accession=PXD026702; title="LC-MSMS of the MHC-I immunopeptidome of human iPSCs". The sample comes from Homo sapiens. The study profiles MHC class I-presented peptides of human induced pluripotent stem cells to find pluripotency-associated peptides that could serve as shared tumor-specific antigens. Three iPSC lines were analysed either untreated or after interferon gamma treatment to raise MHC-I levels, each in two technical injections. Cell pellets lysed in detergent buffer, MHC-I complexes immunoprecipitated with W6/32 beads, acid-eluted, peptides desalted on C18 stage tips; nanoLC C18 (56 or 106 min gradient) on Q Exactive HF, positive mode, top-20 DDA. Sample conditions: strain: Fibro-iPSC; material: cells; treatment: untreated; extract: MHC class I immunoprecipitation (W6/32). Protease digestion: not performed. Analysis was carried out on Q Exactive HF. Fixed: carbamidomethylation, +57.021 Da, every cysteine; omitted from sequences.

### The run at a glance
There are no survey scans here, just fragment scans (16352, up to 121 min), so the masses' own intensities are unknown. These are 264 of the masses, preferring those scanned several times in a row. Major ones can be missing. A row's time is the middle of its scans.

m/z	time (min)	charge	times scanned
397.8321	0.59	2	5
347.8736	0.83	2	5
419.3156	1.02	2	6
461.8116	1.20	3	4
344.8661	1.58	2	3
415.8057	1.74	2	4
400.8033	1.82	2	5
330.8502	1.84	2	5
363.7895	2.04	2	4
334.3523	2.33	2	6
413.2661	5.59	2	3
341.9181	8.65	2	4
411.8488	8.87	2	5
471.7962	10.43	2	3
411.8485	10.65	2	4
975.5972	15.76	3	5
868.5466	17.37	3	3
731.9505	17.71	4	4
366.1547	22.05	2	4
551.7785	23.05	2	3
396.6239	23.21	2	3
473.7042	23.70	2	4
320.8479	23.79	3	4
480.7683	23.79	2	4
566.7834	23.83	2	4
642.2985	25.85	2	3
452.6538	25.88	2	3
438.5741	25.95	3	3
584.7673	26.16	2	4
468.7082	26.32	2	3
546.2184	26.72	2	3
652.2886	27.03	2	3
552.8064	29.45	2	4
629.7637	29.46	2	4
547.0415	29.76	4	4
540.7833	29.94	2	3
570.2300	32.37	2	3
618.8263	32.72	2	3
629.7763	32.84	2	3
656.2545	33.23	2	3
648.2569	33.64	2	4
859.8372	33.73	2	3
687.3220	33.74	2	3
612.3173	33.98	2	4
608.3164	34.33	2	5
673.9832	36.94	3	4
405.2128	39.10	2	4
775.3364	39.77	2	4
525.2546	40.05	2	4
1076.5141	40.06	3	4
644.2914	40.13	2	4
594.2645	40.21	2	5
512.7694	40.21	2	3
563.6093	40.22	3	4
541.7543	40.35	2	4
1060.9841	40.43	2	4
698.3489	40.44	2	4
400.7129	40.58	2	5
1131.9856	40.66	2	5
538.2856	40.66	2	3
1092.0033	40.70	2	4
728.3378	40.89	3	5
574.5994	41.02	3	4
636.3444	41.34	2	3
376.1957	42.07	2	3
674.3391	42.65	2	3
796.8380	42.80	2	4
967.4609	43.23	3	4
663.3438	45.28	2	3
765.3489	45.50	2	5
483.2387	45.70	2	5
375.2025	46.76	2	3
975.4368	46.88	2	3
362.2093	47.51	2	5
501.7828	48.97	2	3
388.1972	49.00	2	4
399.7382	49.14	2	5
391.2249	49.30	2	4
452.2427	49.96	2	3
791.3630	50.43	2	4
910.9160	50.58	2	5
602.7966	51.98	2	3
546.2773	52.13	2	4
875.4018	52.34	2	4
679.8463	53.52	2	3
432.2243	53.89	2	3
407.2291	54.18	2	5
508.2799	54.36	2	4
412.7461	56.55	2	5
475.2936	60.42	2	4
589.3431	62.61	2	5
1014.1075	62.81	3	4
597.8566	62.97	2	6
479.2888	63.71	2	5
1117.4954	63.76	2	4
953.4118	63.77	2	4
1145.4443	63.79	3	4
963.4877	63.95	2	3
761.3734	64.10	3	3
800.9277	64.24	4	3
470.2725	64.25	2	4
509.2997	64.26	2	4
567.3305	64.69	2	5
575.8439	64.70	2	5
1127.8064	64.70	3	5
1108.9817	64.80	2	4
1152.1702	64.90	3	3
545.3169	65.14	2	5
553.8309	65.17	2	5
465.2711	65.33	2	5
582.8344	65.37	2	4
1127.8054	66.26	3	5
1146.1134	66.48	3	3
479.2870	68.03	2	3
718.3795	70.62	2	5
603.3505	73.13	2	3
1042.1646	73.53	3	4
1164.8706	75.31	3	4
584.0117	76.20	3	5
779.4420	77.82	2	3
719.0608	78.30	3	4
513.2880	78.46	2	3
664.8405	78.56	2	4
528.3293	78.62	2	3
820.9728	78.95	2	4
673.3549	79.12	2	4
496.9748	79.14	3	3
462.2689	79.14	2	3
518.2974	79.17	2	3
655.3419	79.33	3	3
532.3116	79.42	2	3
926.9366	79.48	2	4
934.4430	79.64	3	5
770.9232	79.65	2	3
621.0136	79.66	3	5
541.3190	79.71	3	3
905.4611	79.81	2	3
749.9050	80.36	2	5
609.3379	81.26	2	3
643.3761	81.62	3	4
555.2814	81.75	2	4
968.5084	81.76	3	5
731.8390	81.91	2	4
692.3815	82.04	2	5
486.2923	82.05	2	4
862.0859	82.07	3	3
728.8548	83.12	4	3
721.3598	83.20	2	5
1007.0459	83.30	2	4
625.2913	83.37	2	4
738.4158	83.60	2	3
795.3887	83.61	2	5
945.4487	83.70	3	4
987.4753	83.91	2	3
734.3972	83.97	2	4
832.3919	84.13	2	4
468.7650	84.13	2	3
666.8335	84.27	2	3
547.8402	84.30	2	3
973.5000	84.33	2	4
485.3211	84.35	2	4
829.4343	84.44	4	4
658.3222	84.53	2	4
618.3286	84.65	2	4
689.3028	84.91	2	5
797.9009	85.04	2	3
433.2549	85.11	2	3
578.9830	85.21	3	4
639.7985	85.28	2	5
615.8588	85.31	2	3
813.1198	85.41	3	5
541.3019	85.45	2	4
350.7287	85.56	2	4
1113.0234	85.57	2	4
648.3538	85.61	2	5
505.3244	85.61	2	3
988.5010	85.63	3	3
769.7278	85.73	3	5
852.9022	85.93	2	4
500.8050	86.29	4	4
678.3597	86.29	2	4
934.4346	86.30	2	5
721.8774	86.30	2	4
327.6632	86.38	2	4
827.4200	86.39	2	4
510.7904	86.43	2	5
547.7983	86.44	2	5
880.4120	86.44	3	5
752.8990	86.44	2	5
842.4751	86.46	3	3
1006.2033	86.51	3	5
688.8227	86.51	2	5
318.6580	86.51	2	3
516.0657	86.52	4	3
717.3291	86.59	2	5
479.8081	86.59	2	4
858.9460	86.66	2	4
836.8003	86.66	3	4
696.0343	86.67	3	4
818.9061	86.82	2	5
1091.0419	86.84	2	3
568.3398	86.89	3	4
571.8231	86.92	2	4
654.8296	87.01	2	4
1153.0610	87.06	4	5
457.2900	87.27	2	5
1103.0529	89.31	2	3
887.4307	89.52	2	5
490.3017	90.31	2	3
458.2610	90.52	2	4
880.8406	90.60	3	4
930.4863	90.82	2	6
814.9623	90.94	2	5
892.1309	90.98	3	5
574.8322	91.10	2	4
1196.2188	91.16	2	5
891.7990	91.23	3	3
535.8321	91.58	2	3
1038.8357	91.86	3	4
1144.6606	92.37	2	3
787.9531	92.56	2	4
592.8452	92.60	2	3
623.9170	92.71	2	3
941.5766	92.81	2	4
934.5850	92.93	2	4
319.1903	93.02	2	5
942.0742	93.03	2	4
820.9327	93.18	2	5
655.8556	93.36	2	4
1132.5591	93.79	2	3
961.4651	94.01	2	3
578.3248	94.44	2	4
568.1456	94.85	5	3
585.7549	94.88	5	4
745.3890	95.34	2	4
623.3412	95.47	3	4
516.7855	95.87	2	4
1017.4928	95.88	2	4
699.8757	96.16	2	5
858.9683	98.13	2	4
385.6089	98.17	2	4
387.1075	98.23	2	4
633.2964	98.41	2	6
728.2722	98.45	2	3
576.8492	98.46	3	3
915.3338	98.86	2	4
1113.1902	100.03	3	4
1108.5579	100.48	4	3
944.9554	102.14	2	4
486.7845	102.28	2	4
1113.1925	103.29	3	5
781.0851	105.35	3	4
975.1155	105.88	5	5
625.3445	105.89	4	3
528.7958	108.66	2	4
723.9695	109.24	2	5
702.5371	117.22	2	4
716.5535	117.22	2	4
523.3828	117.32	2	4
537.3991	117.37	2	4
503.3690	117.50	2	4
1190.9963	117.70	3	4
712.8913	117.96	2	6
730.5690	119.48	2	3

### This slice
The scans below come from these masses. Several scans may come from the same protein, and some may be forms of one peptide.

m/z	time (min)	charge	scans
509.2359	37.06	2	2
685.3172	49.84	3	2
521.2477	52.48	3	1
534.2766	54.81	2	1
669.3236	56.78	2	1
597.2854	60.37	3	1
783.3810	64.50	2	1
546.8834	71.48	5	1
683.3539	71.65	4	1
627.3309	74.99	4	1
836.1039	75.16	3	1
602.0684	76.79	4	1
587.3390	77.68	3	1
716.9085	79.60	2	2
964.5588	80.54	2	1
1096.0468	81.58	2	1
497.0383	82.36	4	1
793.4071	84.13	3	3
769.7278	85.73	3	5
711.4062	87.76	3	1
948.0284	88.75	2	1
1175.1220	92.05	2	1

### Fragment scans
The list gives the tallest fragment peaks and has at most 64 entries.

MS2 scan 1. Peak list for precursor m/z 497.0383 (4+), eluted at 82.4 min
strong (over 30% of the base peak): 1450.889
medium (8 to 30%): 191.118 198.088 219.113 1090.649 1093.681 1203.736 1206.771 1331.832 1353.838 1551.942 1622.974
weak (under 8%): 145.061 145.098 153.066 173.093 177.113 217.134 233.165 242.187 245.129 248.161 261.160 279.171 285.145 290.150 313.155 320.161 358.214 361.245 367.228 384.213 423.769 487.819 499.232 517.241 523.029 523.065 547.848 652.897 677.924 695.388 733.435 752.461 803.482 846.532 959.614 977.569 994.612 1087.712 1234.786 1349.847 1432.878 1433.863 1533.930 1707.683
Ranked matches:
  GSAFATPFLVVRHQLLKT 99%
Peak identities: 145.061 = b2+, 145.098 = AT-CO internal, 173.093 = AT internal, 191.118 = AF-CO internal, 198.088 = b3-H2O+, 217.134 = PF-CO internal, 219.113 = AF internal, 233.165 = FL-CO internal, 242.187 = LK internal, 245.129 = PF internal, 248.161 = y2+, 261.160 = FL internal, 290.150 = AFA internal, 320.161 = FAT internal, 358.214 = PFL internal, 361.245 = y3+, 517.241 = b6-H2O+, 803.482 = y14-NH3++, 994.612 = y8+, 1093.681 = y9+, 1206.771 = y10+, 1353.838 = y11+, 1432.878 = y12-H2O+, 1433.863 = y12-NH3+, 1450.889 = y12+, 1533.930 = y13-H2O+, 1551.942 = y13+, 1622.974 = y14+

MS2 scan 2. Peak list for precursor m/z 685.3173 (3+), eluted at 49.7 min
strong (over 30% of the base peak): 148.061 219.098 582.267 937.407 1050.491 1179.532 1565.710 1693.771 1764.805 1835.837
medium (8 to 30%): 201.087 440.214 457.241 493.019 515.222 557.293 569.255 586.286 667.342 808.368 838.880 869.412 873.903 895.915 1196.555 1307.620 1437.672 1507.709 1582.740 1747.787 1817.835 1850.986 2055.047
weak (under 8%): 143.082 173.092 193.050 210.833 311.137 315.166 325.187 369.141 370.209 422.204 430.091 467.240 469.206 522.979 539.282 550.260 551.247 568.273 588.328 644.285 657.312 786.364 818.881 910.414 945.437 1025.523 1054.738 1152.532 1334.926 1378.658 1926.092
Ranked matches:
  FYRDPEEIEKEEQAAAE 99%
Peak identities: 143.082 = AA internal, 148.061 = y1+, 201.087 = y2-H2O+, 219.098 = y2+, 311.137 = b2+, 467.240 = b3+, 469.206 = b7++, 582.267 = b4+, 808.368 = b6+, 838.880 = b13-NH3++, 873.903 = b14-H2O++, 937.407 = b7+, 945.437 = b16-NH3++, 1050.491 = b8+, 1179.532 = b9+, 1307.620 = b10+, 1565.710 = b12+, 1693.771 = b13+, 1747.787 = b14-NH3+, 1764.805 = b14+, 1817.835 = b15-H2O+, 1835.837 = b15+

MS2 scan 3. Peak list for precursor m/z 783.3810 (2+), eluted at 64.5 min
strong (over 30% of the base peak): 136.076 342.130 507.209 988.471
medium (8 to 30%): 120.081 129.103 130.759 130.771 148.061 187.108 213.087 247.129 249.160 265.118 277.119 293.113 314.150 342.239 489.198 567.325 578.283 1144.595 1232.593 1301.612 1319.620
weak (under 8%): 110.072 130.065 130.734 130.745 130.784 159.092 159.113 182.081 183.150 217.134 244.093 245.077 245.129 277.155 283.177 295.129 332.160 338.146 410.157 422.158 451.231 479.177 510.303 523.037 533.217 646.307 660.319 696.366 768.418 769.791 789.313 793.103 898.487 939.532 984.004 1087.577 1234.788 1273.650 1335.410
Ranked matches:
  YEEGPGKNLPFSVE 99%
Peak identities: 120.081 = immonium F, 136.076 = immonium Y, 148.061 = y1+, 247.129 = y2+, 265.118 = a2+, 283.177 = PGK internal, 293.113 = b2+, 314.150 = PFS-H2O internal, 332.160 = PFS internal, 422.158 = b3+, 479.177 = b4+, 510.303 = PGKNL internal, 578.283 = y5+, 660.319 = b12++, 988.471 = b9+, 1087.577 = y10+, 1144.595 = y11+, 1232.593 = b11+, 1273.650 = y12+, 1301.612 = b12-H2O+, 1319.620 = b12+

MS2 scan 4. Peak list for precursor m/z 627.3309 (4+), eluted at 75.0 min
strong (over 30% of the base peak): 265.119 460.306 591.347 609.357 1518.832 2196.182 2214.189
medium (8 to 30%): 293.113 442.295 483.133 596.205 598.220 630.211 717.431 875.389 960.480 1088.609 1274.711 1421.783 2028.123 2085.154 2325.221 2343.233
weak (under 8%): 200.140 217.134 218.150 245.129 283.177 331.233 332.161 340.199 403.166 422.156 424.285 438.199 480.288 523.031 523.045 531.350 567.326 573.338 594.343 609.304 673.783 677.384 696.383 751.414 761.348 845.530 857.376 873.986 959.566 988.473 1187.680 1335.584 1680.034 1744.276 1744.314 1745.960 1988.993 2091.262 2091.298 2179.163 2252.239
Relative to scan 3, the neutral mass is about 940.55 Da heavier. The peaks in common include that scan's b2+, b3+ and b9+. Moved by the same mass: that scan's y1+ to 1088.609 (y9+ here), y2+ to 1187.680 (y10+ here), y5+ to 1518.832 (y13+ here), y10+ to 2028.123 (y18+ here), y11+ to 2085.154 (y19+ here).
Ranked matches:
  YEEGPGKNLPFSVENKWSLLAK 99%
Peak identities: 200.140 = y2-H2O+, 217.134 = PF-CO internal, 218.150 = y2+, 245.129 = PF internal, 265.119 = a2+, 283.177 = PGK internal, 293.113 = b2+, 331.233 = y3+, 332.161 = PFS internal, 340.199 = GPGK internal, 422.156 = b3+, 438.199 = b8++, 480.288 = y8++, 531.350 = y5+, 594.343 = y10++, 717.431 = y6+, 761.348 = b7+, 845.530 = y7+, 857.376 = b8-H2O+, 875.389 = b8+, 959.566 = y8+, 960.480 = a9+, 988.473 = b9+, 1088.609 = y9+, 1187.680 = y10+, 1274.711 = y11+, 1421.783 = y12+, 1518.832 = y13+, 1745.960 = y15+, 2028.123 = y18+, 2085.154 = y19+, 2196.182 = y20-H2O+, 2214.189 = y20+, 2325.221 = y21-H2O+, 2343.233 = y21+

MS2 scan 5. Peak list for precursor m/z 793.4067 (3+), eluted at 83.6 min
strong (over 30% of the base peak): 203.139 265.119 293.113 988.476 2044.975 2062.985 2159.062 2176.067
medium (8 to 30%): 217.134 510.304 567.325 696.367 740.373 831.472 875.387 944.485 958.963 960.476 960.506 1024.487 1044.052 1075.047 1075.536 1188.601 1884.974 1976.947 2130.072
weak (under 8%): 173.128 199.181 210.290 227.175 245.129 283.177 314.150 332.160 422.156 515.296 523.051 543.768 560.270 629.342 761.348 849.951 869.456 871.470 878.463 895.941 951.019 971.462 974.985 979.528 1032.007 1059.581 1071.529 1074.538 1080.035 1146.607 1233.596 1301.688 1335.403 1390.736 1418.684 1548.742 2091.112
Against scan 4, this peptide measures about 128.10 Da lighter. Recurring here: that scan's b2+, b3+, b7+, b8+ and b9+. Shifted by that mass: scan 4's y3+ to 203.139 (y2+ here), y8+ to 831.472 (y7+ here), y9+ to 960.506 (y8+ here), y10+ to 1059.581 (y9+ here), y11+ to 1146.607 (y10+ here).
Ranked matches:
  YEEGPGKNLPFSVENKWSLLA 99%
Peak identities: 199.181 = LL-CO internal, 203.139 = y2+, 217.134 = PF-CO internal, 227.175 = LL internal, 245.129 = PF internal, 265.119 = a2+, 283.177 = PGK internal, 293.113 = b2+, 314.150 = PFS-H2O internal, 332.160 = PFS internal, 422.156 = b3+, 510.304 = PGKNL internal, 515.296 = KWSL internal, 560.270 = PFSVE internal, 761.348 = b7+, 831.472 = y7+, 875.387 = b8+, 960.476 = a9+, 960.506 = y8+, 988.476 = b9+, 1032.007 = b18++, 1059.581 = y9+, 1080.035 = b19-NH3++, 1146.607 = y10+, 1390.736 = y12+, 1418.684 = b13+, 2044.975 = b18-H2O+, 2062.985 = b18+, 2159.062 = b19-NH3+, 2176.067 = b19+

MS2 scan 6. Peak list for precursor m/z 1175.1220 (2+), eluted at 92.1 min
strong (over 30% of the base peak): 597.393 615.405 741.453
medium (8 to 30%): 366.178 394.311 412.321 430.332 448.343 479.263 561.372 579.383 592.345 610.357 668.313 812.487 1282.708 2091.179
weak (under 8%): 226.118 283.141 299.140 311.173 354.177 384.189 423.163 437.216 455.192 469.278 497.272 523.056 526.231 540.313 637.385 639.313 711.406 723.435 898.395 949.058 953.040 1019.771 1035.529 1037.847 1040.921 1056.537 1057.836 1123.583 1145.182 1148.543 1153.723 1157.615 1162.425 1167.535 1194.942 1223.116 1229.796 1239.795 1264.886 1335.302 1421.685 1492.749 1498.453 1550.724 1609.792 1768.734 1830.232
Ranked matches:
  YYQALSGDPSIQTLAPAGGTLLL 90%
Peak identities: 299.140 = a2+, 455.192 = b3+, 526.231 = b4+, 639.313 = b5+, 723.435 = y8-H2O+, 741.453 = y8+, 812.487 = y9+, 898.395 = b8+

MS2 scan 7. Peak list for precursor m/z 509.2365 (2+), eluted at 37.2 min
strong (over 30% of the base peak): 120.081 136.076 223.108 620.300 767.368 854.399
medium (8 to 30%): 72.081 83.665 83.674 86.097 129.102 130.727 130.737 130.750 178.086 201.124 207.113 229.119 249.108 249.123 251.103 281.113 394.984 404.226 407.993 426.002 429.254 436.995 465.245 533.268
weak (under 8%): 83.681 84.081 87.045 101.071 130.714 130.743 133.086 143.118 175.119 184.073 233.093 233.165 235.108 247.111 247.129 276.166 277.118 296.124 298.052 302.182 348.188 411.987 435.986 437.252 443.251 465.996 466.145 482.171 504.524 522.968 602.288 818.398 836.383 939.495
Ranked matches:
  YSFSEQTR 99%
Peak identities: 101.071 = immonium Q, 120.081 = immonium F, 136.076 = immonium Y, 175.119 = y1+, 207.113 = SF-CO internal, 223.108 = a2+, 233.093 = b2-H2O+, 235.108 = SF internal, 251.103 = b2+, 276.166 = y2+, 404.226 = y3+, 533.268 = y4+, 602.288 = y5-H2O+, 620.300 = y5+, 767.368 = y6+, 836.383 = y7-H2O+, 854.399 = y7+

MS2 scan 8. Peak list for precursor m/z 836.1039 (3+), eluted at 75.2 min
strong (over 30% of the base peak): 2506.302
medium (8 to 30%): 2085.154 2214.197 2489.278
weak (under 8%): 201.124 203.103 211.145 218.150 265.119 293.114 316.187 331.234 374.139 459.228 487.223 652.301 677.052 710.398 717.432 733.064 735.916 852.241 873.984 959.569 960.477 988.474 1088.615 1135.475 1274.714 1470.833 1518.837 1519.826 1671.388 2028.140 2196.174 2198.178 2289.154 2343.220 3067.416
Same neutral mass as scan 4, in a different charge state and at about the same time. The peaks in common include scan 4's y8+, y9+, y11+, y13+, y18+, y19+, y20+ and y21+.
Ranked matches:
  YEEGPGKNLPFSVENKWSLLAK 99%
Peak identities: 201.124 = y2-NH3+, 218.150 = y2+, 265.119 = a2+, 293.114 = b2+, 331.234 = y3+, 717.432 = y6+, 959.569 = y8+, 960.477 = a9+, 988.474 = b9+, 1088.615 = y9+, 1274.714 = y11+, 1518.837 = y13+, 2028.140 = y18+, 2085.154 = y19+, 2196.174 = y20-H2O+, 2214.197 = y20+, 2289.154 = b20+, 2343.220 = y21+, 2506.302 = prec+

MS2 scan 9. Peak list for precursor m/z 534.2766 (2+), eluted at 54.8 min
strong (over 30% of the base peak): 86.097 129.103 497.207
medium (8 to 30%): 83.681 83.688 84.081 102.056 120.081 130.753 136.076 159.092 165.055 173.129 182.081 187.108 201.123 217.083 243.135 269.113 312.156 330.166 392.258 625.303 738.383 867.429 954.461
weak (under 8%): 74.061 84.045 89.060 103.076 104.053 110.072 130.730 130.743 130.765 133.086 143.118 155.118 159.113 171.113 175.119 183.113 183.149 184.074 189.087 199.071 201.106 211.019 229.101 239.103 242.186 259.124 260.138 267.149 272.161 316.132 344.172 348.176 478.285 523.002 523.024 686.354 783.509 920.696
Ranked matches:
  LSELKPMSY 99%
Peak identities: 84.045 = immonium E-H2O, 84.081 = immonium K-NH3, 86.097 = immonium L/I, 102.056 = immonium E, 104.053 = immonium M, 136.076 = immonium Y, 173.129 = a2+, 182.081 = y1+, 183.113 = b2-H2O+, 189.087 = SE-CO internal, 199.071 = SE-H2O internal, 201.106 = PM-CO internal, 201.123 = b2+, 217.083 = SE internal, 229.101 = PM internal, 242.186 = LK internal, 243.135 = EL internal, 269.113 = y2+, 312.156 = b3-H2O+, 316.132 = PMS internal, 330.166 = b3+, 497.207 = y4+, 625.303 = y5+, 738.383 = y6+, 867.429 = y7+, 954.461 = y8+

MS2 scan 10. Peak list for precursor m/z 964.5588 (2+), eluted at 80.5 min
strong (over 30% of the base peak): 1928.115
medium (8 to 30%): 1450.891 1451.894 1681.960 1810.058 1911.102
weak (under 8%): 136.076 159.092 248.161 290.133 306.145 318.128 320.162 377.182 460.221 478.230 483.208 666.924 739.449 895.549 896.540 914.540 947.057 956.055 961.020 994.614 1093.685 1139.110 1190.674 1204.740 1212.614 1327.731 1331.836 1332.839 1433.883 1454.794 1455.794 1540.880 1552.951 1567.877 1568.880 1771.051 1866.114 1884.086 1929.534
Relative to scan 1, the neutral mass is about 57.02 Da lighter. Shared peaks include that scan's y2+, y8+, y9+ and y12+.
Ranked matches:
  SAFATPFLVVRHQLLKT 99%
Peak identities: 248.161 = y2+, 306.145 = b3+, 377.182 = b4+, 460.221 = b5-H2O+, 478.230 = b5+, 739.449 = y6+, 895.549 = y7+, 956.055 = prec-NH3++, 994.614 = y8+, 1093.685 = y9+, 1450.891 = y12+, 1454.794 = b13+, 1567.877 = b14+, 1568.880 = b14+ M+1, 1928.115 = prec+

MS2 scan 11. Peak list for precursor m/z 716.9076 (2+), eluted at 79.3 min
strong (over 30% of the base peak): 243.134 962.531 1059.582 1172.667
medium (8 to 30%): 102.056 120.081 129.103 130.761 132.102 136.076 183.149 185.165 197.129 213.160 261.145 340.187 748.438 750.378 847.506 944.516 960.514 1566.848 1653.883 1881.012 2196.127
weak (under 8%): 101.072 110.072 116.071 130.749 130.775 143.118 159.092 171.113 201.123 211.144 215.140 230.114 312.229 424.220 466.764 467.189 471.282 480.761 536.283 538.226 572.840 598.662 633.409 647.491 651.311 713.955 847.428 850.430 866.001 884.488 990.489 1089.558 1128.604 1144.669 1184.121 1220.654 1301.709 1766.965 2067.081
Ranked matches:
  LVVIAHDVDPIEL 99%
Peak identities: 102.056 = immonium E, 110.072 = immonium H, 132.102 = y1+, 183.149 = PI-CO internal, 185.165 = a2+, 211.144 = PI internal, 213.160 = b2+, 243.134 = y2-H2O+, 261.145 = y2+, 312.229 = b3+, 340.187 = PIE internal, 467.189 = HDVD internal, 471.282 = y4+, 633.409 = b6+, 748.438 = b7+, 847.506 = b8+, 944.516 = b9-H2O+, 962.531 = b9+, 990.489 = y9-H2O+, 1059.582 = b10+, 1144.669 = a11+, 1172.667 = b11+, 1220.654 = y11+, 1301.709 = b12+

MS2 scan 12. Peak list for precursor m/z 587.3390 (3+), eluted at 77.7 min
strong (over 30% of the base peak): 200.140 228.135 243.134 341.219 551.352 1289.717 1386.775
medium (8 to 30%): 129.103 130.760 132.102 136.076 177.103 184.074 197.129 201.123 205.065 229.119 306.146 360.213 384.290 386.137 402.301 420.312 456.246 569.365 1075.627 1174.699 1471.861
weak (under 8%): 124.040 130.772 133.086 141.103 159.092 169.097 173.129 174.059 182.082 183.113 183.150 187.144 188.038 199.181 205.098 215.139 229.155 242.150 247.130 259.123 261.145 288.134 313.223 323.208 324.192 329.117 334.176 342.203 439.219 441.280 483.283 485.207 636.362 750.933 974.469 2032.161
Compared with scan 11, the neutral mass is about 327.19 Da heavier. Recurring here: scan 11's y1+ and y2+. Shifted by that mass: that scan's b7+ to 1075.627 (b10+ here), b8+ to 1174.699 (b11+ here), b9+ to 1289.717 (b12+ here), b10+ to 1386.775 (b13+ here).
Ranked matches:
  KAQLVVIAHDVDPIEL 95%
Peak identities: 132.102 = y1+, 183.113 = b2-NH3+, 200.140 = b2+, 243.134 = y2-H2O+, 261.145 = y2+, 341.219 = QLV internal, 441.280 = b4+, 636.362 = b12-H2O++, 1075.627 = b10+, 1174.699 = b11+, 1289.717 = b12+, 1386.775 = b13+

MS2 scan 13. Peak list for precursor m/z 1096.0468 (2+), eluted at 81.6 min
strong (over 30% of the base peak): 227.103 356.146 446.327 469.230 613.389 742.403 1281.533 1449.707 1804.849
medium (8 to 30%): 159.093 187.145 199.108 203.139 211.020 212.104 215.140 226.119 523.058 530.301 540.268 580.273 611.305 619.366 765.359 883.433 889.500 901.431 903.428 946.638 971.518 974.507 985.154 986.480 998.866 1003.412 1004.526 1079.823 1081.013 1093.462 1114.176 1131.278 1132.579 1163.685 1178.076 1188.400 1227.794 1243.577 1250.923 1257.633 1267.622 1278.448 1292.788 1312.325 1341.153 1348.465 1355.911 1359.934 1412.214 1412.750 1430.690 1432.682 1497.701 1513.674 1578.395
Ranked matches:
  MKIFVGNVDGADTTPEELAAL 90%
Peak identities: 203.139 = y2+, 356.146 = PEE internal, 469.230 = PEEL internal, 540.268 = PEELA internal, 611.305 = PEELAA internal, 619.366 = b5+, 742.403 = y7+, 889.500 = b8+, 986.480 = b19-NH3++, 1004.526 = b9+, 1132.579 = b11+, 1432.682 = b14-NH3+, 1449.707 = b14+, 1497.701 = y15-H2O+, 1804.849 = b17+

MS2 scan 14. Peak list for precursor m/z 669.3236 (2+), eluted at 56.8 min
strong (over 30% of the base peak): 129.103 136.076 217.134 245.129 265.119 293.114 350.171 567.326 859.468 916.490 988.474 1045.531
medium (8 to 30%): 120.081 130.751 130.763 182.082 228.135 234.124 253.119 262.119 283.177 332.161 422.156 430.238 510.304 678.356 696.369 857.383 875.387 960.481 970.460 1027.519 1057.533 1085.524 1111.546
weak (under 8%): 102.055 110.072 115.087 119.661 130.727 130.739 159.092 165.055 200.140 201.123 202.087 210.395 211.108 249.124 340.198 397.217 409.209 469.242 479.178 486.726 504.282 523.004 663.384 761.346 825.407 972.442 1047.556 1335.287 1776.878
Relative to scan 3, this peptide measures about 228.11 Da lighter. Recurring here: that scan's b2+, b3+, b4+ and b9+. Moved by the same mass: that scan's y5+ to 350.171 (y3+ here), y10+ to 859.468 (y8+ here), y11+ to 916.490 (y9+ here), y12+ to 1045.531 (y10+ here).
Ranked matches:
  YEEGPGKNLPFS 99%
Peak identities: 102.055 = immonium E, 120.081 = immonium F, 136.076 = immonium Y, 200.140 = NL-CO internal, 217.134 = PF-CO internal, 228.135 = NL internal, 245.129 = PF internal, 253.119 = y2+, 265.119 = a2+, 283.177 = PGK internal, 293.114 = b2+, 332.161 = y3-H2O+, 340.198 = GPGK internal, 350.171 = y3+, 397.217 = PGKN internal, 422.156 = b3+, 430.238 = y8++, 479.178 = b4+, 510.304 = PGKNL internal, 761.346 = b7+, 857.383 = b8-H2O+, 859.468 = y8+, 875.387 = b8+, 916.490 = y9+, 960.481 = a9+, 970.460 = b9-H2O+, 988.474 = b9+, 1027.519 = y10-H2O+, 1045.531 = y10+, 1057.533 = a10+, 1085.524 = b10+

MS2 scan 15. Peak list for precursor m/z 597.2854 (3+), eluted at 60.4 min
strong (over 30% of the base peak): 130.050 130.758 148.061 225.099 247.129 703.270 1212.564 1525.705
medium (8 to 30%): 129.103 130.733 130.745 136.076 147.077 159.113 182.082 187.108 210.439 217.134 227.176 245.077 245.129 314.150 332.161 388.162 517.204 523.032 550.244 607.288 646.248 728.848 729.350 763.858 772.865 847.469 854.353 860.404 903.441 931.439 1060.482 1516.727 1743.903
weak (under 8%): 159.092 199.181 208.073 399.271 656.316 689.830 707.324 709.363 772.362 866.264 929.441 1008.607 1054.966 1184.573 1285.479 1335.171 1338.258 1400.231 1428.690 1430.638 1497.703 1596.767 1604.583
Against scan 3, this peptide measures about 224.09 Da heavier. Recurring here: scan 3's y1+ and y2+. Moved by the same mass, divided by the ion's charge: that scan's b2+ to 517.204 (b4+ here), b3+ to 646.248 (b5+ here), b4+ to 703.270 (b6+ here), b9+ to 1212.564 (b11+ here), b12++ to 772.362 (b14++ here).
Ranked matches:
  SHYEEGPGKNLPFSVE 99%
Peak identities: 130.050 = y1-H2O+, 136.076 = immonium Y, 148.061 = y1+, 159.113 = SV-CO internal, 187.108 = SV internal, 217.134 = PF-CO internal, 225.099 = b2+, 245.129 = PF internal, 247.129 = y2+, 314.150 = PFS-H2O internal, 332.161 = PFS internal, 388.162 = b3+, 517.204 = b4+, 550.244 = b10++, 646.248 = b5+, 703.270 = b6+, 728.848 = b13++, 772.362 = b14++, 1184.573 = a11+, 1212.564 = b11+, 1525.705 = b14-H2O+

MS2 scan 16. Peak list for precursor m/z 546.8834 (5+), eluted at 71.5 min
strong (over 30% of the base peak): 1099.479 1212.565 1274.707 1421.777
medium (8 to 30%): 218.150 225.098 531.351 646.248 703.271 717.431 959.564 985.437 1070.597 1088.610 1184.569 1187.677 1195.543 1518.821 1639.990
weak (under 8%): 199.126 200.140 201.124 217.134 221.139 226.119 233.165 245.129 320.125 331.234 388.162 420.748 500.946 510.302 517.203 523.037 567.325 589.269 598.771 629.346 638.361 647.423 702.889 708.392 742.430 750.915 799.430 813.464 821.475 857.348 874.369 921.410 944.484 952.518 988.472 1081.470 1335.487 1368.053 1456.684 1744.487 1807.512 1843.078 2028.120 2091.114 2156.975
Relative to scan 4, this peptide measures about 224.09 Da heavier. Recurring here: that scan's y6+, y8+, y9+, y10+, y11+, y12+, y13+ and y18+. Shifted by that mass: that scan's b2+ to 517.203 (b4+ here), b3+ to 646.248 (b5+ here), b7+ to 985.437 (b9+ here), b8+ to 1099.479 (b10+ here), b9+ to 1212.565 (b11+ here).
Ranked matches:
  SHYEEGPGKNLPFSVENKWSLLAK 99%
Peak identities: 200.140 = y2-H2O+, 201.124 = y2-NH3+, 217.134 = PF-CO internal, 218.150 = y2+, 225.098 = b2+, 245.129 = PF internal, 331.234 = y3+, 388.162 = b3+, 510.302 = PGKNL internal, 517.203 = b4+, 531.351 = y5+, 629.346 = y11-NH3++, 646.248 = b5+, 703.271 = b6+, 717.431 = y6+, 750.915 = y13-H2O++, 857.348 = b8+, 959.564 = y8+, 985.437 = b9+, 1070.597 = y9-H2O+, 1081.470 = b10-H2O+, 1088.610 = y9+, 1099.479 = b10+, 1184.569 = a11+, 1187.677 = y10+, 1195.543 = b11-NH3+, 1212.565 = b11+, 1274.707 = y11+, 1421.777 = y12+, 1456.684 = b13+, 1518.821 = y13+, 2028.120 = y18+

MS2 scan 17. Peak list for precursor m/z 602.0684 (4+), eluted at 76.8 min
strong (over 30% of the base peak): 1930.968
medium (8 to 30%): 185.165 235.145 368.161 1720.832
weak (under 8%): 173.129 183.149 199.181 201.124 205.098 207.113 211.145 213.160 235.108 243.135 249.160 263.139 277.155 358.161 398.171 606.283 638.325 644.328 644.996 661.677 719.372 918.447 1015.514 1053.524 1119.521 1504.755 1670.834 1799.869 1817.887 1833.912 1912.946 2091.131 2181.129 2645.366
Ranked matches:
  VLYVPSMGFCILVAHGWQKIS 90%
Peak identities: 185.165 = a2+, 201.124 = y2-H2O+, 205.098 = GF internal, 213.160 = b2+, 235.145 = YV-CO internal, 249.160 = LY-CO internal, 263.139 = YV internal, 277.155 = LY internal, 644.328 = y17+++, 1015.514 = y18++, 1833.912 = y16+, 1912.946 = b17-H2O+, 1930.968 = b17+

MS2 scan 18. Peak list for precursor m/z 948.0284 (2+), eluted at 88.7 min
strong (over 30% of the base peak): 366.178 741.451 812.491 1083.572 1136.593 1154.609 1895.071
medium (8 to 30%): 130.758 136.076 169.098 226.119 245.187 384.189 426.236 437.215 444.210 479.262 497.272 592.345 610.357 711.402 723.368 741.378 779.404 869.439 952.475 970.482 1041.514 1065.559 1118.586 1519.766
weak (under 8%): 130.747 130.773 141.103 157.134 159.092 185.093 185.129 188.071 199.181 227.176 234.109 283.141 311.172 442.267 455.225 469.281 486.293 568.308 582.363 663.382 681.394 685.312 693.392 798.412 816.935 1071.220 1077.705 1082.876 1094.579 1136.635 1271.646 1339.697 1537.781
Relative to scan 6, this peptide measures about 454.19 Da lighter. Shared peaks include that scan's y8+ and y9+. Shifted by that mass: that scan's b5+ to 185.129 (b2+ here), b8+ to 444.210 (b5+ here).
Ranked matches:
  ALSGDPSIQTLAPAGGTLLL 90%
Peak identities: 141.103 = AP-CO internal, 157.134 = a2+, 169.098 = AP internal, 185.093 = PS internal, 185.129 = b2+, 226.119 = PAG internal, 227.176 = y2-H2O+, 245.187 = y2+, 283.141 = PAGG internal, 311.172 = b4-H2O+, 384.189 = PAGGT internal, 426.236 = PSIQ internal, 444.210 = b5+, 497.272 = PAGGTL internal, 723.368 = b8-H2O+, 741.378 = b8+, 741.451 = y8+, 812.491 = y9+, 869.439 = b9+, 952.475 = b10-H2O+, 970.482 = b10+, 1065.559 = b11-H2O+, 1083.572 = b11+, 1136.593 = b12-H2O+, 1154.609 = b12+, 1519.766 = b17-H2O+, 1537.781 = b17+

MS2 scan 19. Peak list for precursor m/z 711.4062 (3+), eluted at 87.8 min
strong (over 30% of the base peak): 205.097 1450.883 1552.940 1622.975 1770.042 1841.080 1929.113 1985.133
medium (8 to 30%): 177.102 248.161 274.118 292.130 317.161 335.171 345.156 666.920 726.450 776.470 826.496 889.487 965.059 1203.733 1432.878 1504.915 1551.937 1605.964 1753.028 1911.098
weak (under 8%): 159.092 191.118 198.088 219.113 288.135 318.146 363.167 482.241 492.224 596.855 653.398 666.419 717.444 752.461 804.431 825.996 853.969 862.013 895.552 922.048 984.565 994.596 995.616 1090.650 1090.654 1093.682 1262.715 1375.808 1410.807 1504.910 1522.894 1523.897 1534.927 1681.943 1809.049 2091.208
Against scan 1, this peptide measures about 147.07 Da heavier. Shared peaks include that scan's y2+, y9+, y12+, y13+ and y14+. Moved by the same mass: that scan's b2+ to 292.130 (b3+ here).
Ranked matches:
  FGSAFATPFLVVRHQLLKT 99%
Peak identities: 177.102 = a2+, 191.118 = AF-CO internal, 205.097 = b2+, 219.113 = AF internal, 248.161 = y2+, 274.118 = b3-H2O+, 292.130 = b3+, 335.171 = a4+, 345.156 = b4-H2O+, 363.167 = b4+, 492.224 = b5-H2O+, 776.470 = y13++, 895.552 = y7+, 984.565 = y18-NH3++, 1093.682 = y9+, 1432.878 = y12-H2O+, 1450.883 = y12+, 1551.937 = y13+, 1622.975 = y14+, 1753.028 = y15-NH3+, 1770.042 = y15+, 1841.080 = y16+, 1911.098 = y17-NH3+, 1985.133 = y18+

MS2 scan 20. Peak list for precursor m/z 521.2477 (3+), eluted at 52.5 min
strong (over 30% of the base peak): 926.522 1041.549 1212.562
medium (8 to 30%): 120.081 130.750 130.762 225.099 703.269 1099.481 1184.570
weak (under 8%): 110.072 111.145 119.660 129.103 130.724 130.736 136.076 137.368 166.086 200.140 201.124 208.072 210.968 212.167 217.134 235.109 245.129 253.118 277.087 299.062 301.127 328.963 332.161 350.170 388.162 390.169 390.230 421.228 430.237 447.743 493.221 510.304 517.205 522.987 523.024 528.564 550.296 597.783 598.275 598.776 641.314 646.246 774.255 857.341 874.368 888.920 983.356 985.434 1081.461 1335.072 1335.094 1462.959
Against scan 14, the neutral mass is about 224.09 Da heavier. Recurring here: that scan's y2+, y3+ and y8++. Shifted by that mass: that scan's b2+ to 517.205 (b4+ here), b3+ to 646.246 (b5+ here), b4+ to 703.269 (b6+ here), b7+ to 985.434 (b9+ here), b8+ to 1099.481 (b10+ here).
Ranked matches:
  SHYEEGPGKNLPFS 99%
Peak identities: 110.072 = immonium H, 120.081 = immonium F, 136.076 = immonium Y, 225.099 = b2+, 235.109 = y2-H2O+, 253.118 = y2+, 332.161 = y3-H2O+, 350.170 = y3+, 388.162 = b3+, 421.228 = y8-H2O++, 430.237 = y8++, 493.221 = b9++, 510.304 = PGKNL internal, 517.205 = b4+, 597.783 = b11-H2O++, 598.275 = b11-NH3++, 646.246 = b5+, 703.269 = b6+, 857.341 = b8+, 985.434 = b9+, 1081.461 = b10-H2O+, 1099.481 = b10+, 1184.570 = a11+, 1212.562 = b11+

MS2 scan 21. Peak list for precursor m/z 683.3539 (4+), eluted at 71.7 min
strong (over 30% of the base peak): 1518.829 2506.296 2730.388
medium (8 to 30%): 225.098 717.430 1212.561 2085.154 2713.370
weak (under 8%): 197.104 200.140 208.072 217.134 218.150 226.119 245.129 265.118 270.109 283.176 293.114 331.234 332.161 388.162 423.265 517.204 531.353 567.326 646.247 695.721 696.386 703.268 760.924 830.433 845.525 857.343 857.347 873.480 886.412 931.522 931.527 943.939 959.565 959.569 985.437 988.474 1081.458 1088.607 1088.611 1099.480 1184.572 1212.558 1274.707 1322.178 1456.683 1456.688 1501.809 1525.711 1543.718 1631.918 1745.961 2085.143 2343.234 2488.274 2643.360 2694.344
Same neutral mass as scan 16, in a different charge state and at about the same time. Shared peaks include scan 16's y2+, y3+, y5+, y6+, y8+, y9+, y11+ and y13+.
Ranked matches:
  SHYEEGPGKNLPFSVENKWSLLAK 99%
Peak identities: 197.104 = a2+, 200.140 = y2-H2O+, 217.134 = PF-CO internal, 218.150 = y2+, 225.098 = b2+, 245.129 = PF internal, 265.118 = YE-CO internal, 283.176 = PGK internal, 293.114 = YE internal, 331.234 = y3+, 332.161 = PFS internal, 388.162 = b3+, 423.265 = y7++, 517.204 = b4+, 531.353 = y5+, 646.247 = b5+, 695.721 = y19+++, 703.268 = b6+, 717.430 = y6+, 845.525 = y7+, 857.343 = b8+, 873.480 = y15++, 886.412 = b16++, 959.569 = y8+, 985.437 = b9+, 1088.611 = y9+, 1099.480 = b10+, 1184.572 = a11+, 1212.561 = b11+, 1274.707 = y11+, 1322.178 = y23++, 1456.688 = b13+, 1501.809 = y13-NH3+, 1518.829 = y13+, 1525.711 = b14-H2O+, 1543.718 = b14+, 1631.918 = y14+, 1745.961 = y15+, 2085.154 = y19+, 2343.234 = y21+, 2488.274 = y22-H2O+, 2506.296 = y22+, 2643.360 = y23+, 2730.388 = prec+

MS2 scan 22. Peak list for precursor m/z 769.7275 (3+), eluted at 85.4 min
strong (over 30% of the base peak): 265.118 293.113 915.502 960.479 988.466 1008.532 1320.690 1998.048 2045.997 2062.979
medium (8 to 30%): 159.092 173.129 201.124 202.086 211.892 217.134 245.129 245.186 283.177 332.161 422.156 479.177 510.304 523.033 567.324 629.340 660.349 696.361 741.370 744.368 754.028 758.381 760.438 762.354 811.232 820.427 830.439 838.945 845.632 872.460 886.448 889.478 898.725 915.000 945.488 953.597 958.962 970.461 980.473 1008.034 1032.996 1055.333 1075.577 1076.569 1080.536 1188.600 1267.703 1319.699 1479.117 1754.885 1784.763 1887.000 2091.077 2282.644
Relative to scan 5, the neutral mass is about 71.04 Da lighter. The peaks in common include that scan's b2+, b3+, b9+ and b18+. Shifted by that mass: scan 5's y7+ to 760.438 (y6+ here), y8+ to 889.478 (y7+ here), y10+ to 1075.577 (y9+ here), y12+ to 1319.699 (y11+ here).
Ranked matches:
  YEEGPGKNLPFSVENKWSLL 90%
Peak identities: 159.092 = immonium W, 173.129 = SL-CO internal, 201.124 = SL internal, 217.134 = PF-CO internal, 245.129 = PF internal, 245.186 = y2+, 265.118 = a2+, 283.177 = PGK internal, 293.113 = b2+, 332.161 = PFS internal, 422.156 = b3+, 479.177 = b4+, 510.304 = PGKNL internal, 629.340 = y17+++, 660.349 = y11++, 760.438 = y6+, 872.460 = y7-NH3+, 889.478 = y7+, 915.000 = y16++, 960.479 = a9+, 970.461 = b9-H2O+, 988.466 = b9+, 1008.034 = y18++, 1008.532 = y18++ M+1, 1075.577 = y9+, 1319.699 = y11+, 1998.048 = y18-NH3+, 2062.979 = b18+

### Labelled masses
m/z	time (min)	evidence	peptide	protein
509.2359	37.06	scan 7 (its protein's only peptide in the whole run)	YSFSEQTR	SMAD2 (rests on one peptide)
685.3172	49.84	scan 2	FYRDPEEIEKEEQAAAE	RPSA2 (or a close relative)
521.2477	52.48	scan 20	SHYEEGPGKNLPFS	COX7C
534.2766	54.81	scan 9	LSELKPMSY	TMTC3
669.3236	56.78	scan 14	YEEGPGKNLPFS	COX7C
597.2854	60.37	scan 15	SHYEEGPGKNLPFSVE	COX7C
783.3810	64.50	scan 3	YEEGPGKNLPFSVE	COX7C
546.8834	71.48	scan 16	SHYEEGPGKNLPFSVENKWSLLAK	COX7C
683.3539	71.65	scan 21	SHYEEGPGKNLPFSVENKWSLLAK	COX7C
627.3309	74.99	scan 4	YEEGPGKNLPFSVENKWSLLAK	COX7C
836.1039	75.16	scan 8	YEEGPGKNLPFSVENKWSLLAK	COX7C
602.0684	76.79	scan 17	VLYVPSMGFCILVAHGWQKIS	TMTC3
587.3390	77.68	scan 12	KAQLVVIAHDVDPIEL	RPL7A
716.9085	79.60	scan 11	LVVIAHDVDPIEL	RPL7A
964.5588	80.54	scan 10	SAFATPFLVVRHQLLKT	COX7C
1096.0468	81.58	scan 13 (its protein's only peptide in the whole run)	MKIFVGNVDGADTTPEELAAL	RBM14 (rests on one peptide)
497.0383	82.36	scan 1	GSAFATPFLVVRHQLLKT	COX7C
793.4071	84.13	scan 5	YEEGPGKNLPFSVENKWSLLA	COX7C
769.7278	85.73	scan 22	YEEGPGKNLPFSVENKWSLL	COX7C
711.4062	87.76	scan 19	FGSAFATPFLVVRHQLLKT	COX7C
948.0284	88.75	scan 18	ALSGDPSIQTLAPAGGTLLL	TMEM256
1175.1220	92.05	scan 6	YYQALSGDPSIQTLAPAGGTLLL	TMEM256

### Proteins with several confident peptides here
- Scans 1, 3, 4, 5, 8, 10, 14, 15, 16, 19, 20, 21 and 22: 11 peptides of Cytochrome c oxidase subunit 7C, mitochondrial (COX7C, P15954). These scans cover residues 17-40 and 45-63 of its 63 residues.
- Scans 6 and 18: 2 peptides of Transmembrane protein 256 (TMEM256, Q8N2U0). These scans cover residues 83-105 of its 113 residues.
- Scans 9 and 17: 2 peptides of Protein O-mannosyl-transferase TMTC3 (TMTC3, Q6ZXV5). These scans cover residues 84-92 and 377-397 of its 915 residues.
- Scans 11 and 12: 2 peptides of Large ribosomal subunit protein eL8 (RPL7A, P62424). These scans cover residues 151-166 of its 266 residues.